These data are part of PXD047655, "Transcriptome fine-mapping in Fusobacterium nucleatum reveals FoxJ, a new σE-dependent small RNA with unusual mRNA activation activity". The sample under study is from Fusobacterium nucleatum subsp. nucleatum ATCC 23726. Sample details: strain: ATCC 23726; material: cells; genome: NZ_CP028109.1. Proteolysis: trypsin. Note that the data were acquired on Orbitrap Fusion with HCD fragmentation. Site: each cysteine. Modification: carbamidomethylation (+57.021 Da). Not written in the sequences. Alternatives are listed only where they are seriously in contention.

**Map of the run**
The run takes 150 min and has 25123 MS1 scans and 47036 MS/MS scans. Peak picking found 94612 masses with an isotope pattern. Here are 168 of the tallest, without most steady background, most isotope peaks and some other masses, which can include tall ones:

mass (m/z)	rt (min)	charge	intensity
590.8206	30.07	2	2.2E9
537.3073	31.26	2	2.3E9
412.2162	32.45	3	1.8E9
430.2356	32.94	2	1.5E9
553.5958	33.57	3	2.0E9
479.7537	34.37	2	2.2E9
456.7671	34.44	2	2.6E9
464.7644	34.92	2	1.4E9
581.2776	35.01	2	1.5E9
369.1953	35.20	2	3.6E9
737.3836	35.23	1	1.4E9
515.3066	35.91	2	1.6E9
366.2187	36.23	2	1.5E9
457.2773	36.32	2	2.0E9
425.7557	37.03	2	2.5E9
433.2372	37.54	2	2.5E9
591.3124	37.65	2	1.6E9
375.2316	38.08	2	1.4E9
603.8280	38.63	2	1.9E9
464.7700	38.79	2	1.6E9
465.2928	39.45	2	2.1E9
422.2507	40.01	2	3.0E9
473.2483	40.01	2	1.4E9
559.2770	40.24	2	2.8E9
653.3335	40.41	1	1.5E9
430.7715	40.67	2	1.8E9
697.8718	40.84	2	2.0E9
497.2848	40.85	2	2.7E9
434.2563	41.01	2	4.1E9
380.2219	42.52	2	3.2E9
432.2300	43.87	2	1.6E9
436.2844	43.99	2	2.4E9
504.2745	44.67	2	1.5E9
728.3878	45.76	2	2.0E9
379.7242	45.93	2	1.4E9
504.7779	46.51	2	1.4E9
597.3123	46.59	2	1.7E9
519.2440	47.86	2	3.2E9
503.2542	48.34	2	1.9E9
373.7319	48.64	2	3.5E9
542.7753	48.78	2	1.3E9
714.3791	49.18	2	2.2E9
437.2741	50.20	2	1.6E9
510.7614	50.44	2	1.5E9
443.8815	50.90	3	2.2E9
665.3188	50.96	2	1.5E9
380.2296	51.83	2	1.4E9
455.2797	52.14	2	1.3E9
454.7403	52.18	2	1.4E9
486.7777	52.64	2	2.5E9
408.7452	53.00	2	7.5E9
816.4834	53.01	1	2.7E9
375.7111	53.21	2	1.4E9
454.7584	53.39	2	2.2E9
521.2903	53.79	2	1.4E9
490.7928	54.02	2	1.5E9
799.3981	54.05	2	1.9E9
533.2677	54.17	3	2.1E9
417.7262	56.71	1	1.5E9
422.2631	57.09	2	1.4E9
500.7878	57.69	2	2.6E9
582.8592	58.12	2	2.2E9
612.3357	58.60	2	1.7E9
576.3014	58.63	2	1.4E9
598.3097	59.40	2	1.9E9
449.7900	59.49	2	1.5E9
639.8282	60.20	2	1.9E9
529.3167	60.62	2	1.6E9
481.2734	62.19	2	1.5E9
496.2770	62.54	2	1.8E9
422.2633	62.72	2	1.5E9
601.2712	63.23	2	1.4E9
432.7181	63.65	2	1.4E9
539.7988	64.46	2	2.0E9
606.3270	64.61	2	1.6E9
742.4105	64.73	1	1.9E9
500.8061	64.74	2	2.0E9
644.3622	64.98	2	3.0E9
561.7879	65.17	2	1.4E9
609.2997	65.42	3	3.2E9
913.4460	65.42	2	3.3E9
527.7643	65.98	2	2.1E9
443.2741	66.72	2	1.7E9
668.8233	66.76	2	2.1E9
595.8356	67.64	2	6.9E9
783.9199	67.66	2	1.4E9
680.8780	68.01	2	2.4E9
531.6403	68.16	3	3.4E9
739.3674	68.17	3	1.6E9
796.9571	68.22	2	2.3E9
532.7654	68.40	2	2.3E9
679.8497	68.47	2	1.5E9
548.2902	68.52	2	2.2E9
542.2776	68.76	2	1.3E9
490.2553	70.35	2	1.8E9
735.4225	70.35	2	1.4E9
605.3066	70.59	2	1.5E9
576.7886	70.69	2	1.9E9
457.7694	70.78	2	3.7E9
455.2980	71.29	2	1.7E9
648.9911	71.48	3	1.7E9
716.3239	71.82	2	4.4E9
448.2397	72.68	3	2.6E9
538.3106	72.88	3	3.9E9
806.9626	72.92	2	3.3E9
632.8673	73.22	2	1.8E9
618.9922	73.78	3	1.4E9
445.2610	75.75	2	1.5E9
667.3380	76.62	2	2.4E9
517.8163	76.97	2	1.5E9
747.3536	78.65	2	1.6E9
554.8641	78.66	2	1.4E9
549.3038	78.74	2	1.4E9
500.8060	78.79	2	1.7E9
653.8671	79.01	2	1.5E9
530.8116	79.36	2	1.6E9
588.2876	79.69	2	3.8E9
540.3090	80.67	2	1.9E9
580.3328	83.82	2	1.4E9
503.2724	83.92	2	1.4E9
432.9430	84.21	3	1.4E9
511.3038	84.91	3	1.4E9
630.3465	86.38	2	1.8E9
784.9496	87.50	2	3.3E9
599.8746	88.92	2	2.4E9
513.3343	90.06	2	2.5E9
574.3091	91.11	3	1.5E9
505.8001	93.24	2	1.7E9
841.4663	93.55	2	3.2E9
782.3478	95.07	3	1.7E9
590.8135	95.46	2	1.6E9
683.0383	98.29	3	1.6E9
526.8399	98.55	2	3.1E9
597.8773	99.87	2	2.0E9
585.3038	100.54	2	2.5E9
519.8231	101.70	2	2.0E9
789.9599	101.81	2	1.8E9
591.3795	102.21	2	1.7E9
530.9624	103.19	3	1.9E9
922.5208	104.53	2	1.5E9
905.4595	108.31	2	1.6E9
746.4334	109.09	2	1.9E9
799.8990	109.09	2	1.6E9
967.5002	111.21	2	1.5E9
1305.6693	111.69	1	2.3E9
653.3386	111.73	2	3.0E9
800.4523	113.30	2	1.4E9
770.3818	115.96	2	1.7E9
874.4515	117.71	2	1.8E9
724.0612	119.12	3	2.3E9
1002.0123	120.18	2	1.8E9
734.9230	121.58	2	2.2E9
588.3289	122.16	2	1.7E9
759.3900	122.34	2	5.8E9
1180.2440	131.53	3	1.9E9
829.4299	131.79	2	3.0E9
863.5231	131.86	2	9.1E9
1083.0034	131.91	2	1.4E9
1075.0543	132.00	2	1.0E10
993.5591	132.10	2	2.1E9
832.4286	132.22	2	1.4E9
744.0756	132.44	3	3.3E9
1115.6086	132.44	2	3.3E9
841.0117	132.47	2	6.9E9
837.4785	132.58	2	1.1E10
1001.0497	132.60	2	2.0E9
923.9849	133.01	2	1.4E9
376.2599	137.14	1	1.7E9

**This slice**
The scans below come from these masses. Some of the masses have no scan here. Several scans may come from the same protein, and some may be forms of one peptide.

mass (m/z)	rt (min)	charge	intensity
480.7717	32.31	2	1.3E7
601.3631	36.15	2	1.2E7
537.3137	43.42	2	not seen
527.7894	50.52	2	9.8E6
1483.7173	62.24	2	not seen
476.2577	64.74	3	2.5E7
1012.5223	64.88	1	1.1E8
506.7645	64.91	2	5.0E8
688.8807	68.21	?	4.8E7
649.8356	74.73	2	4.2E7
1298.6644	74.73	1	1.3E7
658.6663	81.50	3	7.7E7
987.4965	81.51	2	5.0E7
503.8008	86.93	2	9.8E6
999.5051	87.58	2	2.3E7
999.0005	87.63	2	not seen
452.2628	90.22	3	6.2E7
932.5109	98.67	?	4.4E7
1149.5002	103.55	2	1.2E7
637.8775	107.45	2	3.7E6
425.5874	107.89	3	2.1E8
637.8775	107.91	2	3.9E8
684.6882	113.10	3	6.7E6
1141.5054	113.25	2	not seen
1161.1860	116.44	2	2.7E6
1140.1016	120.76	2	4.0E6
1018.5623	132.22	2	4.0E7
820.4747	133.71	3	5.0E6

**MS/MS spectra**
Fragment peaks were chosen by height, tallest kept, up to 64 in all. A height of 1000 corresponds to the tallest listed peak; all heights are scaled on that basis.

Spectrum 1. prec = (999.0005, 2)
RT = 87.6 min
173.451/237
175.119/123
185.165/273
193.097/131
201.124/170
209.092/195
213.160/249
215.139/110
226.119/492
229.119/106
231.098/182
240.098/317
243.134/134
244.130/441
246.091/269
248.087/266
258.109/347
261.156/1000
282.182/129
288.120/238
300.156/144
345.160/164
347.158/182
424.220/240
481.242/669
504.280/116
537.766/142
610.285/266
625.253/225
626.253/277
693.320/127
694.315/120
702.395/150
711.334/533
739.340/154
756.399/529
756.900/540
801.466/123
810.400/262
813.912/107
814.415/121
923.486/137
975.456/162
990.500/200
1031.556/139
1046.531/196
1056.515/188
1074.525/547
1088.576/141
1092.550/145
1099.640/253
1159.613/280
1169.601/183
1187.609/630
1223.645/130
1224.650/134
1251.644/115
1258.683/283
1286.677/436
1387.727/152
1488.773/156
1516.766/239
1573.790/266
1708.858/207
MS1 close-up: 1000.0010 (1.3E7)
Peaks accounted for: {"y2 +NK": 261.156, "y3 +Y": 424.220, "y4 +G": 481.242, "y5 +E": 610.285, "y6 +T": 711.334, "y7 +V": 810.400, "y8 +I": 923.486, "y13²⁺": 756.399, "y14²⁺ +N(deam)": 813.912, "b2 +EQ": 258.109, "b8": 975.456, "b9 +V": 1074.525, "b9²⁺": 537.766, "b10 +I": 1187.609, "b11 +V": 1286.677, "b12 +T": 1387.727, "b13 +E": 1516.766, "b14 +G": 1573.790, "y2-NH3": 244.130, "y6-H2O": 693.320, "b2-H2O": 240.098, "b9-H2O": 1056.515, "a9": 1046.531, "a10": 1159.613, "a11": 1258.683, "a13": 1488.773, "prec-NH3²⁺": 990.500, "int. VI-CO": 185.165, "int. VT": 201.124, "int. VI": 213.160, "int. LN(deam)": 229.119, "int. TE": 231.098, "int. TEG": 288.120, "y13²⁺ isotope": 756.900, "y14²⁺ isotope": 814.415}
Match: EQLN(deam)GREFVIVTEGYNK 90%
Protein: META domain protein (HMPREF0397_1592, D5REF7)

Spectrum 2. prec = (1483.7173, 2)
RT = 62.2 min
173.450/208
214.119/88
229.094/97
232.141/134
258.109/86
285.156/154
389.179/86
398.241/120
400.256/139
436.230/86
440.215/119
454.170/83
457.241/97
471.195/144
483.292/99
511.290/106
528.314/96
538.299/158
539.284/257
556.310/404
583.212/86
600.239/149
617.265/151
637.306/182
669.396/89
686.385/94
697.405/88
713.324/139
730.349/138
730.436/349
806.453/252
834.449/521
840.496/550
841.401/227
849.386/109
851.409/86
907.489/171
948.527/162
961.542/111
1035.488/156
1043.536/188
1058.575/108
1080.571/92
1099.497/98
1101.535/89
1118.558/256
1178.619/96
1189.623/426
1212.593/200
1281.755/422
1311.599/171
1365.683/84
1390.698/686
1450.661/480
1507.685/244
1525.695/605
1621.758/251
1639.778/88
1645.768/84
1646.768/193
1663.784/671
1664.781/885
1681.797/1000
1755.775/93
Peaks accounted for: no assignments
Match: none found

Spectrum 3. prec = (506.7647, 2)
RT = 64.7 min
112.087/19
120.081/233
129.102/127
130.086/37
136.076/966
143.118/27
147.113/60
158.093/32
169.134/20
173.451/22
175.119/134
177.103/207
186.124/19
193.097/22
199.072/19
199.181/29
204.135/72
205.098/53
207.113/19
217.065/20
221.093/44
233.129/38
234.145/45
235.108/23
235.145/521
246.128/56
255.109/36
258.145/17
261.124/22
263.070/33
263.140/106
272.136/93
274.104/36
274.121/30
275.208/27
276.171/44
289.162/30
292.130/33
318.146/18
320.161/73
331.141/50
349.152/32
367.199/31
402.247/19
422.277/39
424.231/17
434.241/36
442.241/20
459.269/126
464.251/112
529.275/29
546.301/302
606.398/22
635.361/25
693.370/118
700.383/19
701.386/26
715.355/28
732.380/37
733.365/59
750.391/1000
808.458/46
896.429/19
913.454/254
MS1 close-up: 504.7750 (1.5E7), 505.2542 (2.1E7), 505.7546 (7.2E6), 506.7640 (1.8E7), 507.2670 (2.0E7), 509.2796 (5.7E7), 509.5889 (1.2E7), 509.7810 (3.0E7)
Peaks accounted for: {"y1 +R": 175.119, "y2 +N": 289.162, "y3 +I": 402.247, "y4 +G": 459.269, "y5 +S": 546.301, "y6 +F": 693.370, "y7 +G": 750.391, "y8 +Y": 913.454, "b2 +VY": 263.140, "b3 +G": 320.161, "y1-NH3": 158.093, "y2-NH3": 272.136, "y4-NH3": 442.241, "y5-NH3": 529.275, "y7-H2O": 732.380, "y7-NH3": 733.365, "y8-NH3": 896.429, "a2": 235.145, "int. GF-CO": 177.103, "int. YG-CO": 193.097, "int. GF": 205.098, "int. FS-CO": 207.113, "int. YG": 221.093, "int. FS": 235.108, "int. SGI": 258.145, "int. GFS-H2O": 274.121, "int. GFS": 292.130, "int. GFSG": 349.152, "immonium R-NH3": 112.087, "immonium F": 120.081, "immonium Y": 136.076}
Match: VYGFSGINR 99%
Protein: META domain protein (HMPREF0397_1592, D5REF7)

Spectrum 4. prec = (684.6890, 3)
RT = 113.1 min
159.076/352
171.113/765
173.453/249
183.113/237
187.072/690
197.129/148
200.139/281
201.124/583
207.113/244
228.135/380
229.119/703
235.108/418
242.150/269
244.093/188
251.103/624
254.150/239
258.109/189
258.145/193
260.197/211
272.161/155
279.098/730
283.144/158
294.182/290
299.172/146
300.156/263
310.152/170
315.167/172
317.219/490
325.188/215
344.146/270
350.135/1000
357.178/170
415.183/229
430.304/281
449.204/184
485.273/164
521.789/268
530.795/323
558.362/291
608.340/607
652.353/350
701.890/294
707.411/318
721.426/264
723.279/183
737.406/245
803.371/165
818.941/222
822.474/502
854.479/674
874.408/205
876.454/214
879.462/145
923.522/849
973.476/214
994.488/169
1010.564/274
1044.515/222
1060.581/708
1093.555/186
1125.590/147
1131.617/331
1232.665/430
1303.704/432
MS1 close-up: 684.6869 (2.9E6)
Peaks accounted for: no assignments
Match: no reliable match
Part of the spectrum fits: ADIDYAVATAHTTYGALGIK/3 at m/z 684.36, with b2 187.072, y2 260.197, b3 300.156, y3 317.219, b4 415.183, y4 430.304, y6 558.362, y7 721.426, y8 822.474, y9 923.522, y10 1060.581, y11 1131.617, y12 1232.665, y13 1303.704

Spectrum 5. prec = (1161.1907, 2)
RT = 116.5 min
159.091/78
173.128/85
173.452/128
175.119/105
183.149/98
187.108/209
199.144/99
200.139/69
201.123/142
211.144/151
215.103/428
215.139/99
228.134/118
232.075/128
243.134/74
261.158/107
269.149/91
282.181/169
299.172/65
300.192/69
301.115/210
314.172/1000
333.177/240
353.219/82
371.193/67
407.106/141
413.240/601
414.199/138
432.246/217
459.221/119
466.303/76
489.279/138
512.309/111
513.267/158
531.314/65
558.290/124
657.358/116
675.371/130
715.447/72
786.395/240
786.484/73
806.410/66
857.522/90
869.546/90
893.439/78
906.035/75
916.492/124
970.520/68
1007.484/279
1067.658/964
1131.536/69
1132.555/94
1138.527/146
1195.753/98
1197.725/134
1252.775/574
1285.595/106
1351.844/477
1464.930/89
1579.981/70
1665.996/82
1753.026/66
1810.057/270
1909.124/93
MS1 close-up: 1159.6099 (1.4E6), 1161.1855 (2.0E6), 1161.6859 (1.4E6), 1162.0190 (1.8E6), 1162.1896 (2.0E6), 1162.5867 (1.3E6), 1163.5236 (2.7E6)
Peaks accounted for: {"y1 +R": 175.119, "y4 +LNS": 489.279, "y6 +LI": 715.447, "y7 +A": 786.484, "y8 +A": 857.522, "y10 +PI": 1067.658, "y11 +K": 1195.753, "y12 +G": 1252.775, "y13 +V": 1351.844, "y14 +I": 1464.930, "y16 +SN": 1665.996, "y17 +S": 1753.026, "y18 +G": 1810.057, "y19 +V": 1909.124, "b2 +DV": 215.103, "b3 +V": 314.172, "b4 +V": 413.240, "b5 +V": 512.309, "b10": 970.520, "a2": 187.108, "int. PI-CO": 183.149, "int. VV": 199.144, "int. NI-CO": 200.139, "int. PI": 211.144, "int. NI": 228.134, "int. PIA": 282.181, "int. PIAA": 353.219, "int. PIAAL": 466.303}
Match: DVVVVGSSNIVGKPIAALILNSR 90%
Protein: Bifunctional protein FolD (folD, D5RBE2)

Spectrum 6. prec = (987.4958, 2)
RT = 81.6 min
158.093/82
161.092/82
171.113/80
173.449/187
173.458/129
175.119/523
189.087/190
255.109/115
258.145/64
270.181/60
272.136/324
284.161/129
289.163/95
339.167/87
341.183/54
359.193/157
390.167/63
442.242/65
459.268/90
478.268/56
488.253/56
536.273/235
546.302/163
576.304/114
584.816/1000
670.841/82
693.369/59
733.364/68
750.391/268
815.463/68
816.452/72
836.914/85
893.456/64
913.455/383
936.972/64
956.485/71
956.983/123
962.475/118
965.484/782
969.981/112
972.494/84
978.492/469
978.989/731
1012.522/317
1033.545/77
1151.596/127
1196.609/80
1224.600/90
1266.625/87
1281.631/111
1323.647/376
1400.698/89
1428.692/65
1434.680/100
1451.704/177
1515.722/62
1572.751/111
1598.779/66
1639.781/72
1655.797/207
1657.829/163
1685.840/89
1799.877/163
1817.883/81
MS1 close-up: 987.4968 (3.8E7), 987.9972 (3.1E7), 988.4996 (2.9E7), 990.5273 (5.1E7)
Compared with scan 3, the neutral mass is about 961.46 Da heavier. Recurring here: that scan's y1, y2, y4, y5, y6, y7 and y8. Moved by the same mass: scan 3's b2 to 1224.600 (b11 here), b3 to 1281.631 (b12 here).
Peaks accounted for: {"y1 +R": 175.119, "y2 +N": 289.163, "y4 +GI": 459.268, "y5 +S": 546.302, "y6 +F": 693.369, "y7 +G": 750.391, "y8 +Y": 913.455, "y9 +V": 1012.522, "y10²⁺ +R": 584.816, "y12²⁺ +GD": 670.841, "y15²⁺ +GFQ": 836.914, "y16²⁺ +I": 893.456, "y17²⁺ +S": 936.972, "b2 +TS": 189.087, "b4 +IG": 359.193, "b9": 962.475, "b11 +VY": 1224.600, "b12 +G": 1281.631, "b13 +F": 1428.692, "b14 +S": 1515.722, "b15 +G": 1572.751, "b16 +I": 1685.840, "b17 +N": 1799.877, "y1-NH3": 158.093, "y2-NH3": 272.136, "y4-NH3": 442.242, "y7-NH3": 733.364, "y10-NH3": 1151.596, "y10-NH3²⁺": 576.304, "y11-NH3": 1266.625, "y12-NH3": 1323.647, "y13-NH3": 1451.704, "y14-NH3": 1598.779, "y15-NH3": 1655.797, "b3-H2O": 284.161, "b4-H2O": 341.183, "b5-H2O": 488.253, "a2": 161.092, "a11": 1196.609, "a13": 1400.698, "a16": 1657.829, "prec-H2O²⁺": 978.492, "prec-NH3²⁺": 978.989, "int. IG": 171.113, "int. SIG": 258.145}
Match: TSIGFQGDRVYGFSGINR 99%
Protein: META domain protein (HMPREF0397_1592, D5REF7)

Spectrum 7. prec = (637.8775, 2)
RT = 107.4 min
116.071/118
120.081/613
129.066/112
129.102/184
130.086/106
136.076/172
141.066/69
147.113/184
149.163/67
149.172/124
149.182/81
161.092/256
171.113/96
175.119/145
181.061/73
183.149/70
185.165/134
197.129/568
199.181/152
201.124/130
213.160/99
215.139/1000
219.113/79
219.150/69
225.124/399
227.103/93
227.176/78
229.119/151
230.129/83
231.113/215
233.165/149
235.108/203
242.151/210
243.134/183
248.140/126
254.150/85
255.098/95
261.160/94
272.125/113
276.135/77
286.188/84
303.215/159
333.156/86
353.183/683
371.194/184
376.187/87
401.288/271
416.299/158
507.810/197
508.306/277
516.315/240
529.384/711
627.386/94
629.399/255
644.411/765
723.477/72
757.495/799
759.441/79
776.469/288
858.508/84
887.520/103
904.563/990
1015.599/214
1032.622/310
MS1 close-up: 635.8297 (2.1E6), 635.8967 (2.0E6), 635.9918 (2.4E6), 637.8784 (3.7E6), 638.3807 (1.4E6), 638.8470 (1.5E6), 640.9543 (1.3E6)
Peaks accounted for: {"y1 +K": 147.113, "y2 +R": 303.215, "y3 +L": 416.299, "y4 +L": 529.384, "y5 +D": 644.411, "y6 +L": 757.495, "y7 +F": 904.563, "y8 +Q": 1032.622, "b2 +EL": 243.134, "b3 +Q": 371.194, "y1-H2O": 129.102, "y1-NH3": 130.086, "y2-NH3": 286.188, "y5-NH3": 627.386, "y8-NH3": 1015.599, "y8-H2O²⁺": 507.810, "y8-NH3²⁺": 508.306, "b2-H2O": 225.124, "b3-H2O": 353.183, "a2": 215.139, "int. LL-CO": 199.181, "int. LD-CO": 201.124, "int. LL": 227.176, "int. LD": 229.119, "int. FL-CO": 233.165, "int. LQ": 242.151, "int. QF-CO": 248.140, "int. FL": 261.160, "int. QF": 276.135, "int. FLD": 376.187, "immonium F": 120.081}
Match: ELQFLDLLRK 99%
Protein: META domain protein (HMPREF0397_1592, D5REF7)

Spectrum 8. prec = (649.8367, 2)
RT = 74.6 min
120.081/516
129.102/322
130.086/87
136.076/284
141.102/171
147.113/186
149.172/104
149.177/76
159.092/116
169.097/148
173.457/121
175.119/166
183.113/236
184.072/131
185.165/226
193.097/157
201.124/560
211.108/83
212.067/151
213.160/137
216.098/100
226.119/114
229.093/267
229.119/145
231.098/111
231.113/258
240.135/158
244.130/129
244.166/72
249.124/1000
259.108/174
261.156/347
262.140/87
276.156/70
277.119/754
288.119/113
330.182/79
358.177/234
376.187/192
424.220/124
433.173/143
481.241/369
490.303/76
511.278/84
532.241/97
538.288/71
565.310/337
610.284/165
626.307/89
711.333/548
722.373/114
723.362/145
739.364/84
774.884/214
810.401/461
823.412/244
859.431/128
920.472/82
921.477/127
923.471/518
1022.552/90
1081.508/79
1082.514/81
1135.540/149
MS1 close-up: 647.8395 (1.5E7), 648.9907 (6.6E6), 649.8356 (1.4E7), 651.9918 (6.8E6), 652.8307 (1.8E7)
Compared with scan 1, the neutral mass is about 698.33 Da lighter. Recurring here: that scan's y2, y3, y4, y5, y6 and y7. Shifted by that mass: that scan's b9 to 376.187 (b3 here).
Peaks accounted for: {"y1 +K": 147.113, "y2 +N": 261.156, "y3 +Y": 424.220, "y4 +G": 481.241, "y5 +E": 610.284, "y6 +T": 711.333, "y7 +V": 810.401, "y9 +VI": 1022.552, "b2 +EF": 277.119, "b3 +V": 376.187, "y1-H2O": 129.102, "y1-NH3": 130.086, "y2-NH3": 244.130, "b2-H2O": 259.108, "b3-H2O": 358.177, "b10-NH3": 1135.540, "a2": 249.124, "int. VT-H2O": 183.113, "int. VI-CO": 185.165, "int. VT": 201.124, "int. VI": 213.160, "int. TE": 231.098, "int. TEG": 288.119, "immonium F": 120.081, "immonium Y": 136.076}
Match: EFVIVTEGYNK 99%
Protein: META domain protein (HMPREF0397_1592, D5REF7)

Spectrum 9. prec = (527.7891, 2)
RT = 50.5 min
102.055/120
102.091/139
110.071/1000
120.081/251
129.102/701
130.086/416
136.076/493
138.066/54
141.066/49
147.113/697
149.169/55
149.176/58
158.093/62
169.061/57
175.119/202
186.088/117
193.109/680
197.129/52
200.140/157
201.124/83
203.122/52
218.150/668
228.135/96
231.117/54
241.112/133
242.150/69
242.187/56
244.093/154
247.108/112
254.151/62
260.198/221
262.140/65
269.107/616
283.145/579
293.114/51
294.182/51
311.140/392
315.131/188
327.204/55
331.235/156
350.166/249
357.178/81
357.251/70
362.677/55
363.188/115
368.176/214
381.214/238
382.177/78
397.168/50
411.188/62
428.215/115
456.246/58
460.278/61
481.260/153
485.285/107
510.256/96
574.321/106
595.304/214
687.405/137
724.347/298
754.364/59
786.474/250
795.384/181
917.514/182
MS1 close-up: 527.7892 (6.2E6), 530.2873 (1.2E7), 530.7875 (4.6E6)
Peaks accounted for: {"y1 +K": 147.113, "y2 +L": 260.198, "y3 +A": 331.235, "y4 +E": 460.278, "y5 +N": 574.321, "y6 +L": 687.405, "y7 +V": 786.474, "y8 +M": 917.514, "b2 +HM": 269.107, "b3 +V": 368.176, "b4 +L": 481.260, "b5 +N": 595.304, "b6 +E": 724.347, "b6²⁺": 362.677, "b7 +A": 795.384, "y1-H2O": 129.102, "y1-NH3": 130.086, "y2-H2O": 242.187, "b3-H2O": 350.166, "a2": 241.112, "int. LN-CO": 200.140, "int. MV-CO": 203.122, "int. LN": 228.135, "int. MV": 231.117, "int. NE": 244.093, "int. NEA": 315.131, "int. VLN": 327.204, "int. LNE": 357.178, "int. LNEA": 428.215, "int. VLNE": 456.246, "immonium E": 102.055, "immonium H": 110.071}
Match: HMVLNEALK 99%
Protein: RNA polymerase sigma factor SigS (HMPREF0397_1629, D5REJ4)

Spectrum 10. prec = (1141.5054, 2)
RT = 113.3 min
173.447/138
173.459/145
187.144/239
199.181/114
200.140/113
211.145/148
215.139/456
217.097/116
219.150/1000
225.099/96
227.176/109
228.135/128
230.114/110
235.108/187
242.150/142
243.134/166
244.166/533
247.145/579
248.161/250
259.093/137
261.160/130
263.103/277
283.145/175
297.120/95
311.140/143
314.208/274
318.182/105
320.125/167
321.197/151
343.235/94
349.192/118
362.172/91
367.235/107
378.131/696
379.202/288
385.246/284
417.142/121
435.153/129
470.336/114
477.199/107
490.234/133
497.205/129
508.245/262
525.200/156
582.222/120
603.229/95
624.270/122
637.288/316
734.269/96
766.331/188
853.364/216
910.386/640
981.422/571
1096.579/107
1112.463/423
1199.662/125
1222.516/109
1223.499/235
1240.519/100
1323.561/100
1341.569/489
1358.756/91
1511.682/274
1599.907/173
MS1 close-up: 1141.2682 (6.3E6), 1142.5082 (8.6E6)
Peaks accounted for: {"y2 +TK": 248.161, "y3 +M": 379.202, "y4 +E": 508.245, "y5 +E": 637.288, "y6 +E": 766.331, "y7 +S": 853.364, "y8 +G": 910.386, "y9 +A": 981.422, "y10 +M": 1112.463, "y11 +Q": 1240.519, "y12 +T": 1341.569, "y14 +GL": 1511.682, "b2 +FV": 247.145, "b5 +FDD": 624.270, "y3-NH3": 362.172, "y4-H2O": 490.234, "y11-H2O": 1222.516, "y11-NH3": 1223.499, "y12-H2O": 1323.561, "a2": 219.150, "int. LT-CO": 187.144, "int. LT": 215.139, "int. TQ": 230.114, "int. FD-CO": 235.108, "int. EE": 259.093, "int. FD": 263.103, "int. FGL": 318.182, "int. DFG": 320.125, "int. FDD": 378.131, "int. DDFG": 435.153, "int. VFDD": 477.199, "int. FDDF": 525.200}
Match: FVFDDFGLTQMAGSEEEMTK 99%
Protein: META domain protein (HMPREF0397_1592, D5REF7)

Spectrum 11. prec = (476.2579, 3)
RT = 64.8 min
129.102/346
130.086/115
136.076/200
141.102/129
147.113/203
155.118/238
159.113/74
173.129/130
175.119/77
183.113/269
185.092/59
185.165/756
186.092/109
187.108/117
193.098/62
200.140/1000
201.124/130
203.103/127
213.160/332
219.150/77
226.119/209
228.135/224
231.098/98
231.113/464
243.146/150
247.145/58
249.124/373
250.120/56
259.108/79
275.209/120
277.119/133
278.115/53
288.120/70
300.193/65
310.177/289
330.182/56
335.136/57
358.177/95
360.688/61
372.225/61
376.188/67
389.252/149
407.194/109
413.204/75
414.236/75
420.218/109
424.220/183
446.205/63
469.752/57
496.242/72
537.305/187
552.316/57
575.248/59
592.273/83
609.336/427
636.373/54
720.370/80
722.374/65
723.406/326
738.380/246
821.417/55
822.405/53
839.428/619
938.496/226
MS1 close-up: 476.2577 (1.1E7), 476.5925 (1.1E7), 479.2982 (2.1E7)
Against scan 8, the neutral mass is about 128.09 Da heavier. Recurring here: that scan's b2, b3 and y1. Shifted by that mass: scan 8's y2 to 389.252 (y3 here), y3 to 552.316 (y4 here), y4 to 609.336 (y5 here), y5 to 738.380 (y6 here), y6 to 839.428 (y7 here).
Peaks accounted for: {"y1 +K": 147.113, "y2 +K": 275.209, "y3 +N": 389.252, "y4 +Y": 552.316, "y5 +G": 609.336, "y6 +E": 738.380, "y7 +T": 839.428, "y7²⁺": 420.218, "y8 +V": 938.496, "y8²⁺": 469.752, "b2 +EF": 277.119, "b3 +V": 376.188, "y1-H2O": 129.102, "y1-NH3": 130.086, "y3-NH3": 372.225, "y6-H2O": 720.370, "y6-H2O²⁺": 360.688, "y7-H2O": 821.417, "y7-NH3": 822.405, "b2-H2O": 259.108, "b3-H2O": 358.177, "a2": 249.124, "int. TEG": 288.120, "int. GYN": 335.136, "immonium Y": 136.076}
Match: EFVIVTEGYNKK 99%
Protein: META domain protein (HMPREF0397_1592, D5REF7)

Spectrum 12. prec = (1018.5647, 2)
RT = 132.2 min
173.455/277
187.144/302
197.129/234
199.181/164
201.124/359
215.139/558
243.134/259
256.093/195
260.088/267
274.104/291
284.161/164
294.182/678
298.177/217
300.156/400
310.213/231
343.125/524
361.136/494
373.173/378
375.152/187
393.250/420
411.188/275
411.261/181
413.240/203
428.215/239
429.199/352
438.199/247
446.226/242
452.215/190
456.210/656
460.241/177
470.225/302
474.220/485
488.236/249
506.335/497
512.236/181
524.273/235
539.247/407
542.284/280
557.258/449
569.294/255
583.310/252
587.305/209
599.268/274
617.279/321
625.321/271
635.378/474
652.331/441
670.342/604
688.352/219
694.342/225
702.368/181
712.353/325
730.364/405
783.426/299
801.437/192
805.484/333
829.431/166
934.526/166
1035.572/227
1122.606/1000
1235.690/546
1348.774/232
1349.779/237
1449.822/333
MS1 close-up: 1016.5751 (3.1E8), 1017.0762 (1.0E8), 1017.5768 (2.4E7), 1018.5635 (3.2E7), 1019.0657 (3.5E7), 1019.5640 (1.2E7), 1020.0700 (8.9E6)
Peaks accounted for: {"y2 +FK": 294.182, "y3 +V": 393.250, "y4 +L": 506.335, "y5 +E": 635.378, "y7 +GI": 805.484, "y8 +E": 934.526, "y9 +T": 1035.572, "y10 +S": 1122.606, "y11 +I": 1235.690, "y12 +L": 1348.774, "y13 +T": 1449.822, "b2 +LS": 201.124, "b4 +GD": 373.173, "b5 +T": 474.220, "b6 +L": 587.305, "b7 +T": 688.352, "b8 +L": 801.437, "b5-H2O": 456.210, "b6-H2O": 569.294, "b7-H2O": 670.342, "b8-H2O": 783.426, "a5": 446.226, "int. TL-CO": 187.144, "int. TL-H2O": 197.129, "int. TL": 215.139, "int. IE": 243.134, "int. GDT-H2O": 256.093, "int. SGD": 260.088, "int. GDT": 274.104, "int. EGI": 300.156, "int. SGDT": 361.136, "int. STEG": 375.152, "int. GIEL": 413.240, "int. EGIE": 429.199, "y12 isotope": 1349.779}
Match: LSGDTLTLISTEGIELVFK 99%
Protein: META domain protein (HMPREF0397_1592, D5REF7)

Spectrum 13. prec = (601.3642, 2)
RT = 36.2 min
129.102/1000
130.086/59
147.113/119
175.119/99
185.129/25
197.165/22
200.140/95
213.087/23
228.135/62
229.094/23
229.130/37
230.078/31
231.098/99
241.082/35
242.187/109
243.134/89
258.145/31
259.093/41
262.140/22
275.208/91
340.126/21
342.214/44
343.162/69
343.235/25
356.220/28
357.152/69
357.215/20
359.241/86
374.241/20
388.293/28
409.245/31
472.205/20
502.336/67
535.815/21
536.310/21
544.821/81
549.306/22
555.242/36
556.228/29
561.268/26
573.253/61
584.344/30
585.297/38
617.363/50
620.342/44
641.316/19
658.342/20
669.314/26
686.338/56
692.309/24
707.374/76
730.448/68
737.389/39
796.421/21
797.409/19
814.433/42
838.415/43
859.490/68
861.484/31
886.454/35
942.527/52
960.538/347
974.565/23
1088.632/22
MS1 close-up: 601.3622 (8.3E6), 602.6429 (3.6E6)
Peaks accounted for: {"y1 +K": 147.113, "y2 +K": 275.208, "y3 +I": 388.293, "y4 +N": 502.336, "y5 +D": 617.363, "y6 +I": 730.448, "y7 +E": 859.490, "y8 +T": 960.538, "y9 +K": 1088.632, "y9²⁺": 544.821, "b2 +IK": 242.187, "b3 +T": 343.235, "b7": 814.433, "y1-H2O": 129.102, "y1-NH3": 130.086, "y6-NH3²⁺": 357.215, "y8-H2O": 942.527, "y9-H2O²⁺": 535.815, "y9-NH3²⁺": 536.310, "b7-H2O": 796.421, "b7-NH3": 797.409, "int. IDN": 343.162, "int. EIDN": 472.205}
Match: IKTEIDNIKK 99%
Protein: Bifunctional protein FolD (folD, D5RBE2)

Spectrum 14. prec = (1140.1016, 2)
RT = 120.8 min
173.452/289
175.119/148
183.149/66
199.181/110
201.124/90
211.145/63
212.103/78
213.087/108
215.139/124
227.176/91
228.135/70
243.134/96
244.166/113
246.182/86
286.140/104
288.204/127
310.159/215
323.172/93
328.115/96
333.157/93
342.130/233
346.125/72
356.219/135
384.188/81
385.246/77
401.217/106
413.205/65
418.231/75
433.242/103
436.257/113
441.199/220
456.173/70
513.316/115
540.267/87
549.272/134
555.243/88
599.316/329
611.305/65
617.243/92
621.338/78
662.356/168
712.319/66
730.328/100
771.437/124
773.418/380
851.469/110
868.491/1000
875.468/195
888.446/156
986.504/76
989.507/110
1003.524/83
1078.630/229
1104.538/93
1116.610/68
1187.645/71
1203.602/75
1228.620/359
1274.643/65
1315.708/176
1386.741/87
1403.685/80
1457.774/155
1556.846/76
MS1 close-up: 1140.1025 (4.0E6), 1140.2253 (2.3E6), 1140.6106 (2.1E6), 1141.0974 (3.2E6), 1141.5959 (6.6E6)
Peaks accounted for: {"y4": 433.242, "y7 +PQI": 771.437, "y8 +P": 868.491, "y10 +PL": 1078.630, "b3 +DTE": 346.125, "b6 +VDG": 617.243, "b7 +I": 730.328, "y8-NH3": 851.469, "b3-H2O": 328.115, "b7-H2O": 712.319, "int. DGI": 286.140, "int. PPQ": 323.172, "int. LPPQ": 436.257, "int. PPQINA": 621.338}
Match: DTEVDGIMINLPLPPQINATK 90%
Protein: Bifunctional protein FolD (folD, D5RBE2)

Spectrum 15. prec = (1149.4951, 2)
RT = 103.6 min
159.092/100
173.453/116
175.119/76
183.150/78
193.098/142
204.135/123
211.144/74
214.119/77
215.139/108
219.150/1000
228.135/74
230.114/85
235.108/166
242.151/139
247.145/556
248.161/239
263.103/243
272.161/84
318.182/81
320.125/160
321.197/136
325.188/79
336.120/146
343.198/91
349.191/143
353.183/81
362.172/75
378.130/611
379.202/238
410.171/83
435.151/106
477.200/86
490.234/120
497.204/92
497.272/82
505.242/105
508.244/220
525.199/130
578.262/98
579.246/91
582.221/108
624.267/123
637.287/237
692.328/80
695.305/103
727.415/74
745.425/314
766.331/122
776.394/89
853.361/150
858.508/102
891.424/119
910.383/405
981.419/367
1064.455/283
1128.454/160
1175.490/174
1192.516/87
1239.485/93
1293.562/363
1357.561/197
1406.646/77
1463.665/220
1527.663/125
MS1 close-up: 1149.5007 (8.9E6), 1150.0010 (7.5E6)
Relative to scan 10, the neutral mass is about 15.98 Da heavier. Recurring here: that scan's y2, y3, y4, y5, y6, y7, y8 and y9. Shifted by that mass: that scan's y10 to 1128.454, y12 to 1357.561, y14 to 1527.663.
Peaks accounted for: {"y2 +TK": 248.161, "y3 +M": 379.202, "y4 +E": 508.244, "y5 +E": 637.287, "y6 +E": 766.331, "y7 +S": 853.361, "y8 +G": 910.383, "y9 +A": 981.419, "y10 +M(ox)": 1128.454, "y12 +TQ": 1357.561, "y14 +GL": 1527.663, "b2 +FV": 247.145, "b5 +FDD": 624.267, "y3-NH3": 362.172, "y4-H2O": 490.234, "y10-CH4SO": 1064.455, "y11-CH4SO": 1192.516, "y11-NH3": 1239.485, "y12-CH4SO": 1293.562, "y13-CH4SO": 1406.646, "y14-CH4SO": 1463.665, "a2": 219.150, "int. LT": 215.139, "int. TQ": 230.114, "int. FD-CO": 235.108, "int. FD": 263.103, "int. GLT": 272.161, "int. FGL": 318.182, "int. DFG": 320.125, "int. LTQ-H2O": 325.188, "int. LTQ": 343.198, "int. FDD": 378.130, "int. DDFG": 435.151, "int. VFDD": 477.200, "int. FDDF": 525.199}
Match: FVFDDFGLTQM(ox)AGSEEEMTK 90%
Protein: META domain protein (HMPREF0397_1592, D5REF7)

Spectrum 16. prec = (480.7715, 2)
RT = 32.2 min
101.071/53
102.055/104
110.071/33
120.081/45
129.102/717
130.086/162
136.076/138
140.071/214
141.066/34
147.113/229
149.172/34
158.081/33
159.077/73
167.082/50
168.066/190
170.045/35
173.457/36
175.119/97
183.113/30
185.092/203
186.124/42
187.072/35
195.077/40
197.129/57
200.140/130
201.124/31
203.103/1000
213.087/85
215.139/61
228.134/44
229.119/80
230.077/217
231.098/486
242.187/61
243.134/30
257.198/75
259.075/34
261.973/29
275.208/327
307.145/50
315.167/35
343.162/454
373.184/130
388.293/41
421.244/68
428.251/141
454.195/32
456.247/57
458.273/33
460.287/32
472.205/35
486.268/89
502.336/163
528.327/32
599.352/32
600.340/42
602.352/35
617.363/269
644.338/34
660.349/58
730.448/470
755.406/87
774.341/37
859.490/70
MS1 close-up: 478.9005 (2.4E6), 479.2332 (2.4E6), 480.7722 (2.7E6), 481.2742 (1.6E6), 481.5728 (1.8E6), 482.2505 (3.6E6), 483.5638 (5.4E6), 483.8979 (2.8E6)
Relative to scan 13, this peptide measures about 241.19 Da lighter. Recurring here: that scan's y1, y2, y3, y4, y5, y6 and y7.
Peaks accounted for: {"y1 +K": 147.113, "y2 +K": 275.208, "y3 +I": 388.293, "y4 +N": 502.336, "y5 +D": 617.363, "y6 +I": 730.448, "y7 +E": 859.490, "b2 +TE": 231.098, "y1-H2O": 129.102, "y1-NH3": 130.086, "y2-H2O": 257.198, "y5-H2O": 599.352, "y5-NH3": 600.340, "y7-H2O²⁺": 421.244, "b2-H2O": 213.087, "a2": 203.103, "int. NI-CO": 200.140, "int. ID-CO": 201.124, "int. EI-CO": 215.139, "int. NI": 228.134, "int. ID": 229.119, "int. DN": 230.077, "int. IK": 242.187, "int. EI": 243.134, "int. IDN": 343.162, "int. IDNI": 456.247, "int. EIDN": 472.205, "immonium E": 102.055}
Match: TEIDNIKK 99%
Protein: Bifunctional protein FolD (folD, D5RBE2)

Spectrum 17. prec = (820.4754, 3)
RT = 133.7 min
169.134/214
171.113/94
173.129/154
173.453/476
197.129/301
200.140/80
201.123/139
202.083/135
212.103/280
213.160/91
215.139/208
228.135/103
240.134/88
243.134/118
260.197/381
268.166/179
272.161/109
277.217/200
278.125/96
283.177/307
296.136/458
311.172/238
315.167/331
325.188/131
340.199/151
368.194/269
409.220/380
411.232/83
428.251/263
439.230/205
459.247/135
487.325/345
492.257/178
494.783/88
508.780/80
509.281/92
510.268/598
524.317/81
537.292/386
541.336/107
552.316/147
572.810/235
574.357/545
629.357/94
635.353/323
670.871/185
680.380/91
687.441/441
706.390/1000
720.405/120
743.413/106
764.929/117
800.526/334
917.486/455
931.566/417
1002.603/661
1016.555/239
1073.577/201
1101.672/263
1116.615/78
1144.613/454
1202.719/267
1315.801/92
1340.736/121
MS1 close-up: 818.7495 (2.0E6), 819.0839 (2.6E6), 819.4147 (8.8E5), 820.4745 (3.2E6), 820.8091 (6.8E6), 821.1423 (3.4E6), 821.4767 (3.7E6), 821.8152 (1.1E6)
Peaks accounted for: {"y2 +LK": 260.197, "y4 +NI": 487.325, "y5 +S": 574.357, "y6 +L": 687.441, "y7 +L": 800.526, "y8 +M": 931.566, "y9 +A": 1002.603, "y10 +V": 1101.672, "y11 +T": 1202.719, "y12 +L": 1315.801, "b3 +ASH": 296.136, "b4 +I": 409.220, "b5 +T": 510.268, "b7 +PV": 706.390, "b10 +PGG": 917.486, "b10²⁺": 459.247, "b11 +V": 1016.555, "b11²⁺": 508.780, "b12 +G": 1073.577, "b12²⁺": 537.292, "b13 +A": 1144.613, "b13²⁺": 572.810, "b14²⁺ +L": 629.357, "b17²⁺ +TVA": 764.929, "b3-H2O": 278.125, "b5-H2O": 492.257, "b15-H2O": 1340.736, "b15-H2O²⁺": 670.871, "b16-H2O²⁺": 720.405, "a13": 1116.615, "int. PV-CO": 169.134, "int. VA": 171.113, "int. TV-CO": 173.129, "int. PV": 197.129, "int. NI-CO": 200.140, "int. TV": 201.123, "int. SN": 202.083, "int. PGG": 212.103, "int. IT": 215.139, "int. NI": 228.135, "int. TVA": 272.161, "int. VPGG": 311.172, "int. LSN": 315.167, "int. PGGVG": 368.194, "int. LLSN": 428.251, "int. SHIT": 439.230, "b11²⁺ isotope": 509.281}
Match: ASHITPVPGGVGALTVAMLLSNILK 99%
Protein: Bifunctional protein FolD (folD, D5RBE2)

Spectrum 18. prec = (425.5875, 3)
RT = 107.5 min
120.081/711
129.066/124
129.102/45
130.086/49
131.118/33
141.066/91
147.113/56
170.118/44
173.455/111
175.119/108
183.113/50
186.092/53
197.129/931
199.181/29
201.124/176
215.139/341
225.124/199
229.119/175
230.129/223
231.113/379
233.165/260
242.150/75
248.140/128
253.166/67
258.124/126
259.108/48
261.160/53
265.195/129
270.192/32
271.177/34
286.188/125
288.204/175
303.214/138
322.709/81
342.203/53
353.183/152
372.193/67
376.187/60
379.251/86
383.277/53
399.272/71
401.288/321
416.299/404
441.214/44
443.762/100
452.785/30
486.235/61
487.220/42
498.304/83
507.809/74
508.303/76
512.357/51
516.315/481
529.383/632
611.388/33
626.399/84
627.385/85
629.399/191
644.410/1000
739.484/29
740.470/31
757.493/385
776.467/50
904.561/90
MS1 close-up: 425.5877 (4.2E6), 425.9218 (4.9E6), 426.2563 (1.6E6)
The same neutral mass as scan 7, in a different charge state and at about the same time. The peaks in common include scan 7's y1, y2, y3, y4, y5, y6 and y7.
Peaks accounted for: {"y1 +K": 147.113, "y2 +R": 303.214, "y3 +L": 416.299, "y4 +L": 529.383, "y4²⁺": 265.195, "y5 +D": 644.410, "y5²⁺": 322.709, "y6 +L": 757.493, "y6²⁺": 379.251, "y7 +F": 904.561, "y7²⁺": 452.785, "y1-H2O": 129.102, "y1-NH3": 130.086, "y2-NH3": 286.188, "y3-NH3": 399.272, "y4-NH3": 512.357, "y5-H2O": 626.399, "y5-NH3": 627.385, "y6-H2O": 739.484, "y6-NH3": 740.470, "y8-H2O²⁺": 507.809, "y8-NH3²⁺": 508.303, "b2-H2O": 225.124, "b3-H2O": 353.183, "a2": 215.139, "int. LD-CO": 201.124, "int. LD": 229.119, "int. FL-CO": 233.165, "int. LQ": 242.150, "int. FL": 261.160, "int. LR": 270.192, "int. LDL": 342.203, "int. FLD": 376.187, "int. LLR": 383.277, "int. DLLR": 498.304, "immonium F": 120.081}
Match: ELQFLDLLRK 99%
Protein: META domain protein (HMPREF0397_1592, D5REF7)

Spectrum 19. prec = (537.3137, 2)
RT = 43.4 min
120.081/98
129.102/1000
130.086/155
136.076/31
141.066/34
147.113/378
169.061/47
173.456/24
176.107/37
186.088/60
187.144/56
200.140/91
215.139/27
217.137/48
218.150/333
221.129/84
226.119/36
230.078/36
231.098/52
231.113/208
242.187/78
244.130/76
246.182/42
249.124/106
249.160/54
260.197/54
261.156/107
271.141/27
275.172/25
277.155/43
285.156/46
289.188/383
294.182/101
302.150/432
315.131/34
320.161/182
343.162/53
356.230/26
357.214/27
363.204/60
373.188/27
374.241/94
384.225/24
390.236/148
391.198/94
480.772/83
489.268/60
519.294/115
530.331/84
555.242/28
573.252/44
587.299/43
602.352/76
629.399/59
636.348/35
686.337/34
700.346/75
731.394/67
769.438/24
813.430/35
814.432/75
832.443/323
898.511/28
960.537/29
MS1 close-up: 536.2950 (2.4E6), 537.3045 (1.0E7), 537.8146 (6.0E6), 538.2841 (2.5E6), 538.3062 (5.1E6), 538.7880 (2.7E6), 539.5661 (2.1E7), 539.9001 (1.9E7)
Compared with scan 13, the neutral mass is about 128.10 Da lighter. Recurring here: that scan's b2, b7 and y1. Shifted by that mass: scan 13's y3 to 260.197 (y2 here), y4 to 374.241 (y3 here), y5 to 489.268 (y4 here), y6 to 602.352 (y5 here), y7 to 731.394 (y6 here).
Peaks accounted for: {"y1 +K": 147.113, "y2 +I": 260.197, "y3 +N": 374.241, "y4 +D": 489.268, "y5 +I": 602.352, "y6 +E": 731.394, "y7 +T": 832.443, "y8 +K": 960.537, "y8²⁺": 480.772, "b2 +IK": 242.187, "b7": 814.432, "y1-H2O": 129.102, "y1-NH3": 130.086, "y3-H2O": 356.230, "y3-NH3": 357.214, "int. IDN": 343.162}
Match: IKTEIDNIK 99%
Protein: Bifunctional protein FolD (folD, D5RBE2)

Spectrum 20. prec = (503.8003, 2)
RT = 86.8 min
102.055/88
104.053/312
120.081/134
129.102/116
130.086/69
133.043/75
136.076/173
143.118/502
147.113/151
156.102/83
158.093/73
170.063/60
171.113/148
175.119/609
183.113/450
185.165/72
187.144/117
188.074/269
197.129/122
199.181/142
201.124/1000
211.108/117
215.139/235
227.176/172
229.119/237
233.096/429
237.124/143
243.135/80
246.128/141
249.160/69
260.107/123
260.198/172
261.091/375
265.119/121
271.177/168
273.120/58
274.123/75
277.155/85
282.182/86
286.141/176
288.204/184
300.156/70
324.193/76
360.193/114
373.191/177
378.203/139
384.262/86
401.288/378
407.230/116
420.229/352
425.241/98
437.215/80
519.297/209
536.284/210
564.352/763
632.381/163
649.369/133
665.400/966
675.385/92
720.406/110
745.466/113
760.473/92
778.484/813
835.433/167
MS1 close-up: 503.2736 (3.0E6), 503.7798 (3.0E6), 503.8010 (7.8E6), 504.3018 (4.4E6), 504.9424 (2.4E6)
Peaks accounted for: {"y1 +R": 175.119, "y2 +I": 288.204, "y3 +L": 401.288, "y4 +Y": 564.352, "y5 +T": 665.400, "y6 +L": 778.484, "b2 +EV": 229.119, "y1-NH3": 158.093, "y2-NH3": 271.177, "y3-NH3": 384.262, "y6-H2O": 760.473, "b2-H2O": 211.108, "b3-H2O": 324.193, "b4-H2O": 425.241, "a1": 102.055, "a2": 201.124, "int. LT-CO": 187.144, "int. LT-H2O": 197.129, "int. LI-CO": 199.181, "int. LT": 215.139, "int. LI": 227.176, "int. TY-CO": 237.124, "int. YL-CO": 249.160, "int. TY": 265.119, "int. YL": 277.155, "int. LTY-H2O": 360.193, "int. LTY": 378.203, "immonium Y": 136.076}
Match: EVLTYLIR 99%
Protein: RNA polymerase sigma factor SigS (HMPREF0397_1629, D5REJ4)
Another precursor seems to contribute: MEILVCIK/2 at m/z 503.28, with y1 147.113, y2 260.198, b2 261.091, y3 420.229, y4 519.297, y5 632.381, y6 745.466

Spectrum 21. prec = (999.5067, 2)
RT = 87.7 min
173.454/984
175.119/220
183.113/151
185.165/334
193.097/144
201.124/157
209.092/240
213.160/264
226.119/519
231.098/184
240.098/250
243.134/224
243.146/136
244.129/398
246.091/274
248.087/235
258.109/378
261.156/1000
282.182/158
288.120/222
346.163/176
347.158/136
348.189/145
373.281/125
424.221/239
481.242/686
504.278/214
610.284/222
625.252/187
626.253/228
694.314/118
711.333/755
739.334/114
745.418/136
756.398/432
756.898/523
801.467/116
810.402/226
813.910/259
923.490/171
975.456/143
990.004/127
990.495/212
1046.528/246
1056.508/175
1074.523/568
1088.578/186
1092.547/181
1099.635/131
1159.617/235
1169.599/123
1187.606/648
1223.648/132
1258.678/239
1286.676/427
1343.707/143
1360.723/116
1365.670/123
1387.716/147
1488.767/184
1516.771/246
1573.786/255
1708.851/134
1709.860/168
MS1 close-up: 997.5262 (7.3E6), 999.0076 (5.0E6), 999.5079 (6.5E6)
Peaks accounted for: {"y2 +NK": 261.156, "y3 +Y": 424.221, "y4 +G": 481.242, "y5 +E": 610.284, "y6 +T": 711.333, "y7 +V": 810.402, "y8 +I": 923.490, "y13²⁺": 756.398, "y14²⁺ +N(deam)": 813.910, "b2 +EQ": 258.109, "b8": 975.456, "b9 +V": 1074.523, "b10 +I": 1187.606, "b11 +V": 1286.676, "b12 +T": 1387.716, "b13 +E": 1516.771, "b14 +G": 1573.786, "y2-H2O": 243.146, "y2-NH3": 244.129, "b2-H2O": 240.098, "b9-H2O": 1056.508, "a9": 1046.528, "a10": 1159.617, "a11": 1258.678, "a13": 1488.767, "prec-H2O²⁺": 990.004, "prec-NH3²⁺": 990.495, "int. VT-H2O": 183.113, "int. VI-CO": 185.165, "int. VT": 201.124, "int. VI": 213.160, "int. TE": 231.098, "int. TEG": 288.120, "y13²⁺ isotope": 756.898}
Match: EQLN(deam)GREFVIVTEGYNK isolated at M+1 90%
Protein: META domain protein (HMPREF0397_1592, D5REF7)

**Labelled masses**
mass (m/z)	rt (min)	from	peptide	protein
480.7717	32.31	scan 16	TEIDNIKK	folD
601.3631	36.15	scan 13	IKTEIDNIKK	folD
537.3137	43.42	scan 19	IKTEIDNIK	folD
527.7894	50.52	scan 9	HMVLNEALK	RNA polymerase sigma factor SigS (D5REJ4)
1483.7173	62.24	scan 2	unlabelled	-
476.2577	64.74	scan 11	EFVIVTEGYNKK	META domain protein (D5REF7)
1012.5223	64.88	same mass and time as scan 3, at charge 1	VYGFSGINR	META domain protein (D5REF7)
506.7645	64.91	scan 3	VYGFSGINR	META domain protein (D5REF7)
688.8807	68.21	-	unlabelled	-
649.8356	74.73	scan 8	EFVIVTEGYNK	META domain protein (D5REF7)
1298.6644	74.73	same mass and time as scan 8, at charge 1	EFVIVTEGYNK	META domain protein (D5REF7)
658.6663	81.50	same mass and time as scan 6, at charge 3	TSIGFQGDRVYGFSGINR	META domain protein (D5REF7)
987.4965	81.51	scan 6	TSIGFQGDRVYGFSGINR	META domain protein (D5REF7)
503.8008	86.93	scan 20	EVLTYLIR	RNA polymerase sigma factor SigS (D5REJ4)
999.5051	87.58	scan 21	EQLN(deam)GREFVIVTEGYNK isolated at M+1	META domain protein (D5REF7)
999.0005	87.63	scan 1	EQLN(deam)GREFVIVTEGYNK	META domain protein (D5REF7)
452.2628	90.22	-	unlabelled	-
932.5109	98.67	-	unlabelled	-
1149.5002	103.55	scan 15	FVFDDFGLTQM(ox)AGSEEEMTK	META domain protein (D5REF7)
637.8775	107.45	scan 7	ELQFLDLLRK	META domain protein (D5REF7)
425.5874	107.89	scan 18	ELQFLDLLRK	META domain protein (D5REF7)
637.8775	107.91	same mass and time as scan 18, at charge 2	ELQFLDLLRK	META domain protein (D5REF7)
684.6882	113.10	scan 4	unlabelled	-
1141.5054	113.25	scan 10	FVFDDFGLTQMAGSEEEMTK	META domain protein (D5REF7)
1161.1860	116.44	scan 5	DVVVVGSSNIVGKPIAALILNSR	folD
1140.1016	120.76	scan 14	DTEVDGIMINLPLPPQINATK	folD
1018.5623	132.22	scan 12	LSGDTLTLISTEGIELVFK	META domain protein (D5REF7)
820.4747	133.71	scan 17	ASHITPVPGGVGALTVAMLLSNILK	folD

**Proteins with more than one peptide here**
- Scans 1, 3, 6, 7, 8, 10, 11, 12, 15, 18 and 21: 8 peptides of META domain protein (HMPREF0397_1592, D5REF7). These scans cover residues 46-81, 93-122 and 128-146 of its 149 residues.
- Scans 5, 13, 14, 16, 17 and 19: 6 peptides of Bifunctional protein FolD (folD, D5RBE2). These scans cover residues 16-25, 86-106, 159-181 and 250-274 of its 283 residues.
- Scans 9 and 20: 2 peptides of RNA polymerase sigma factor SigS (HMPREF0397_1629, D5REJ4). These scans cover residues 93-101 and 156-163 of its 204 residues.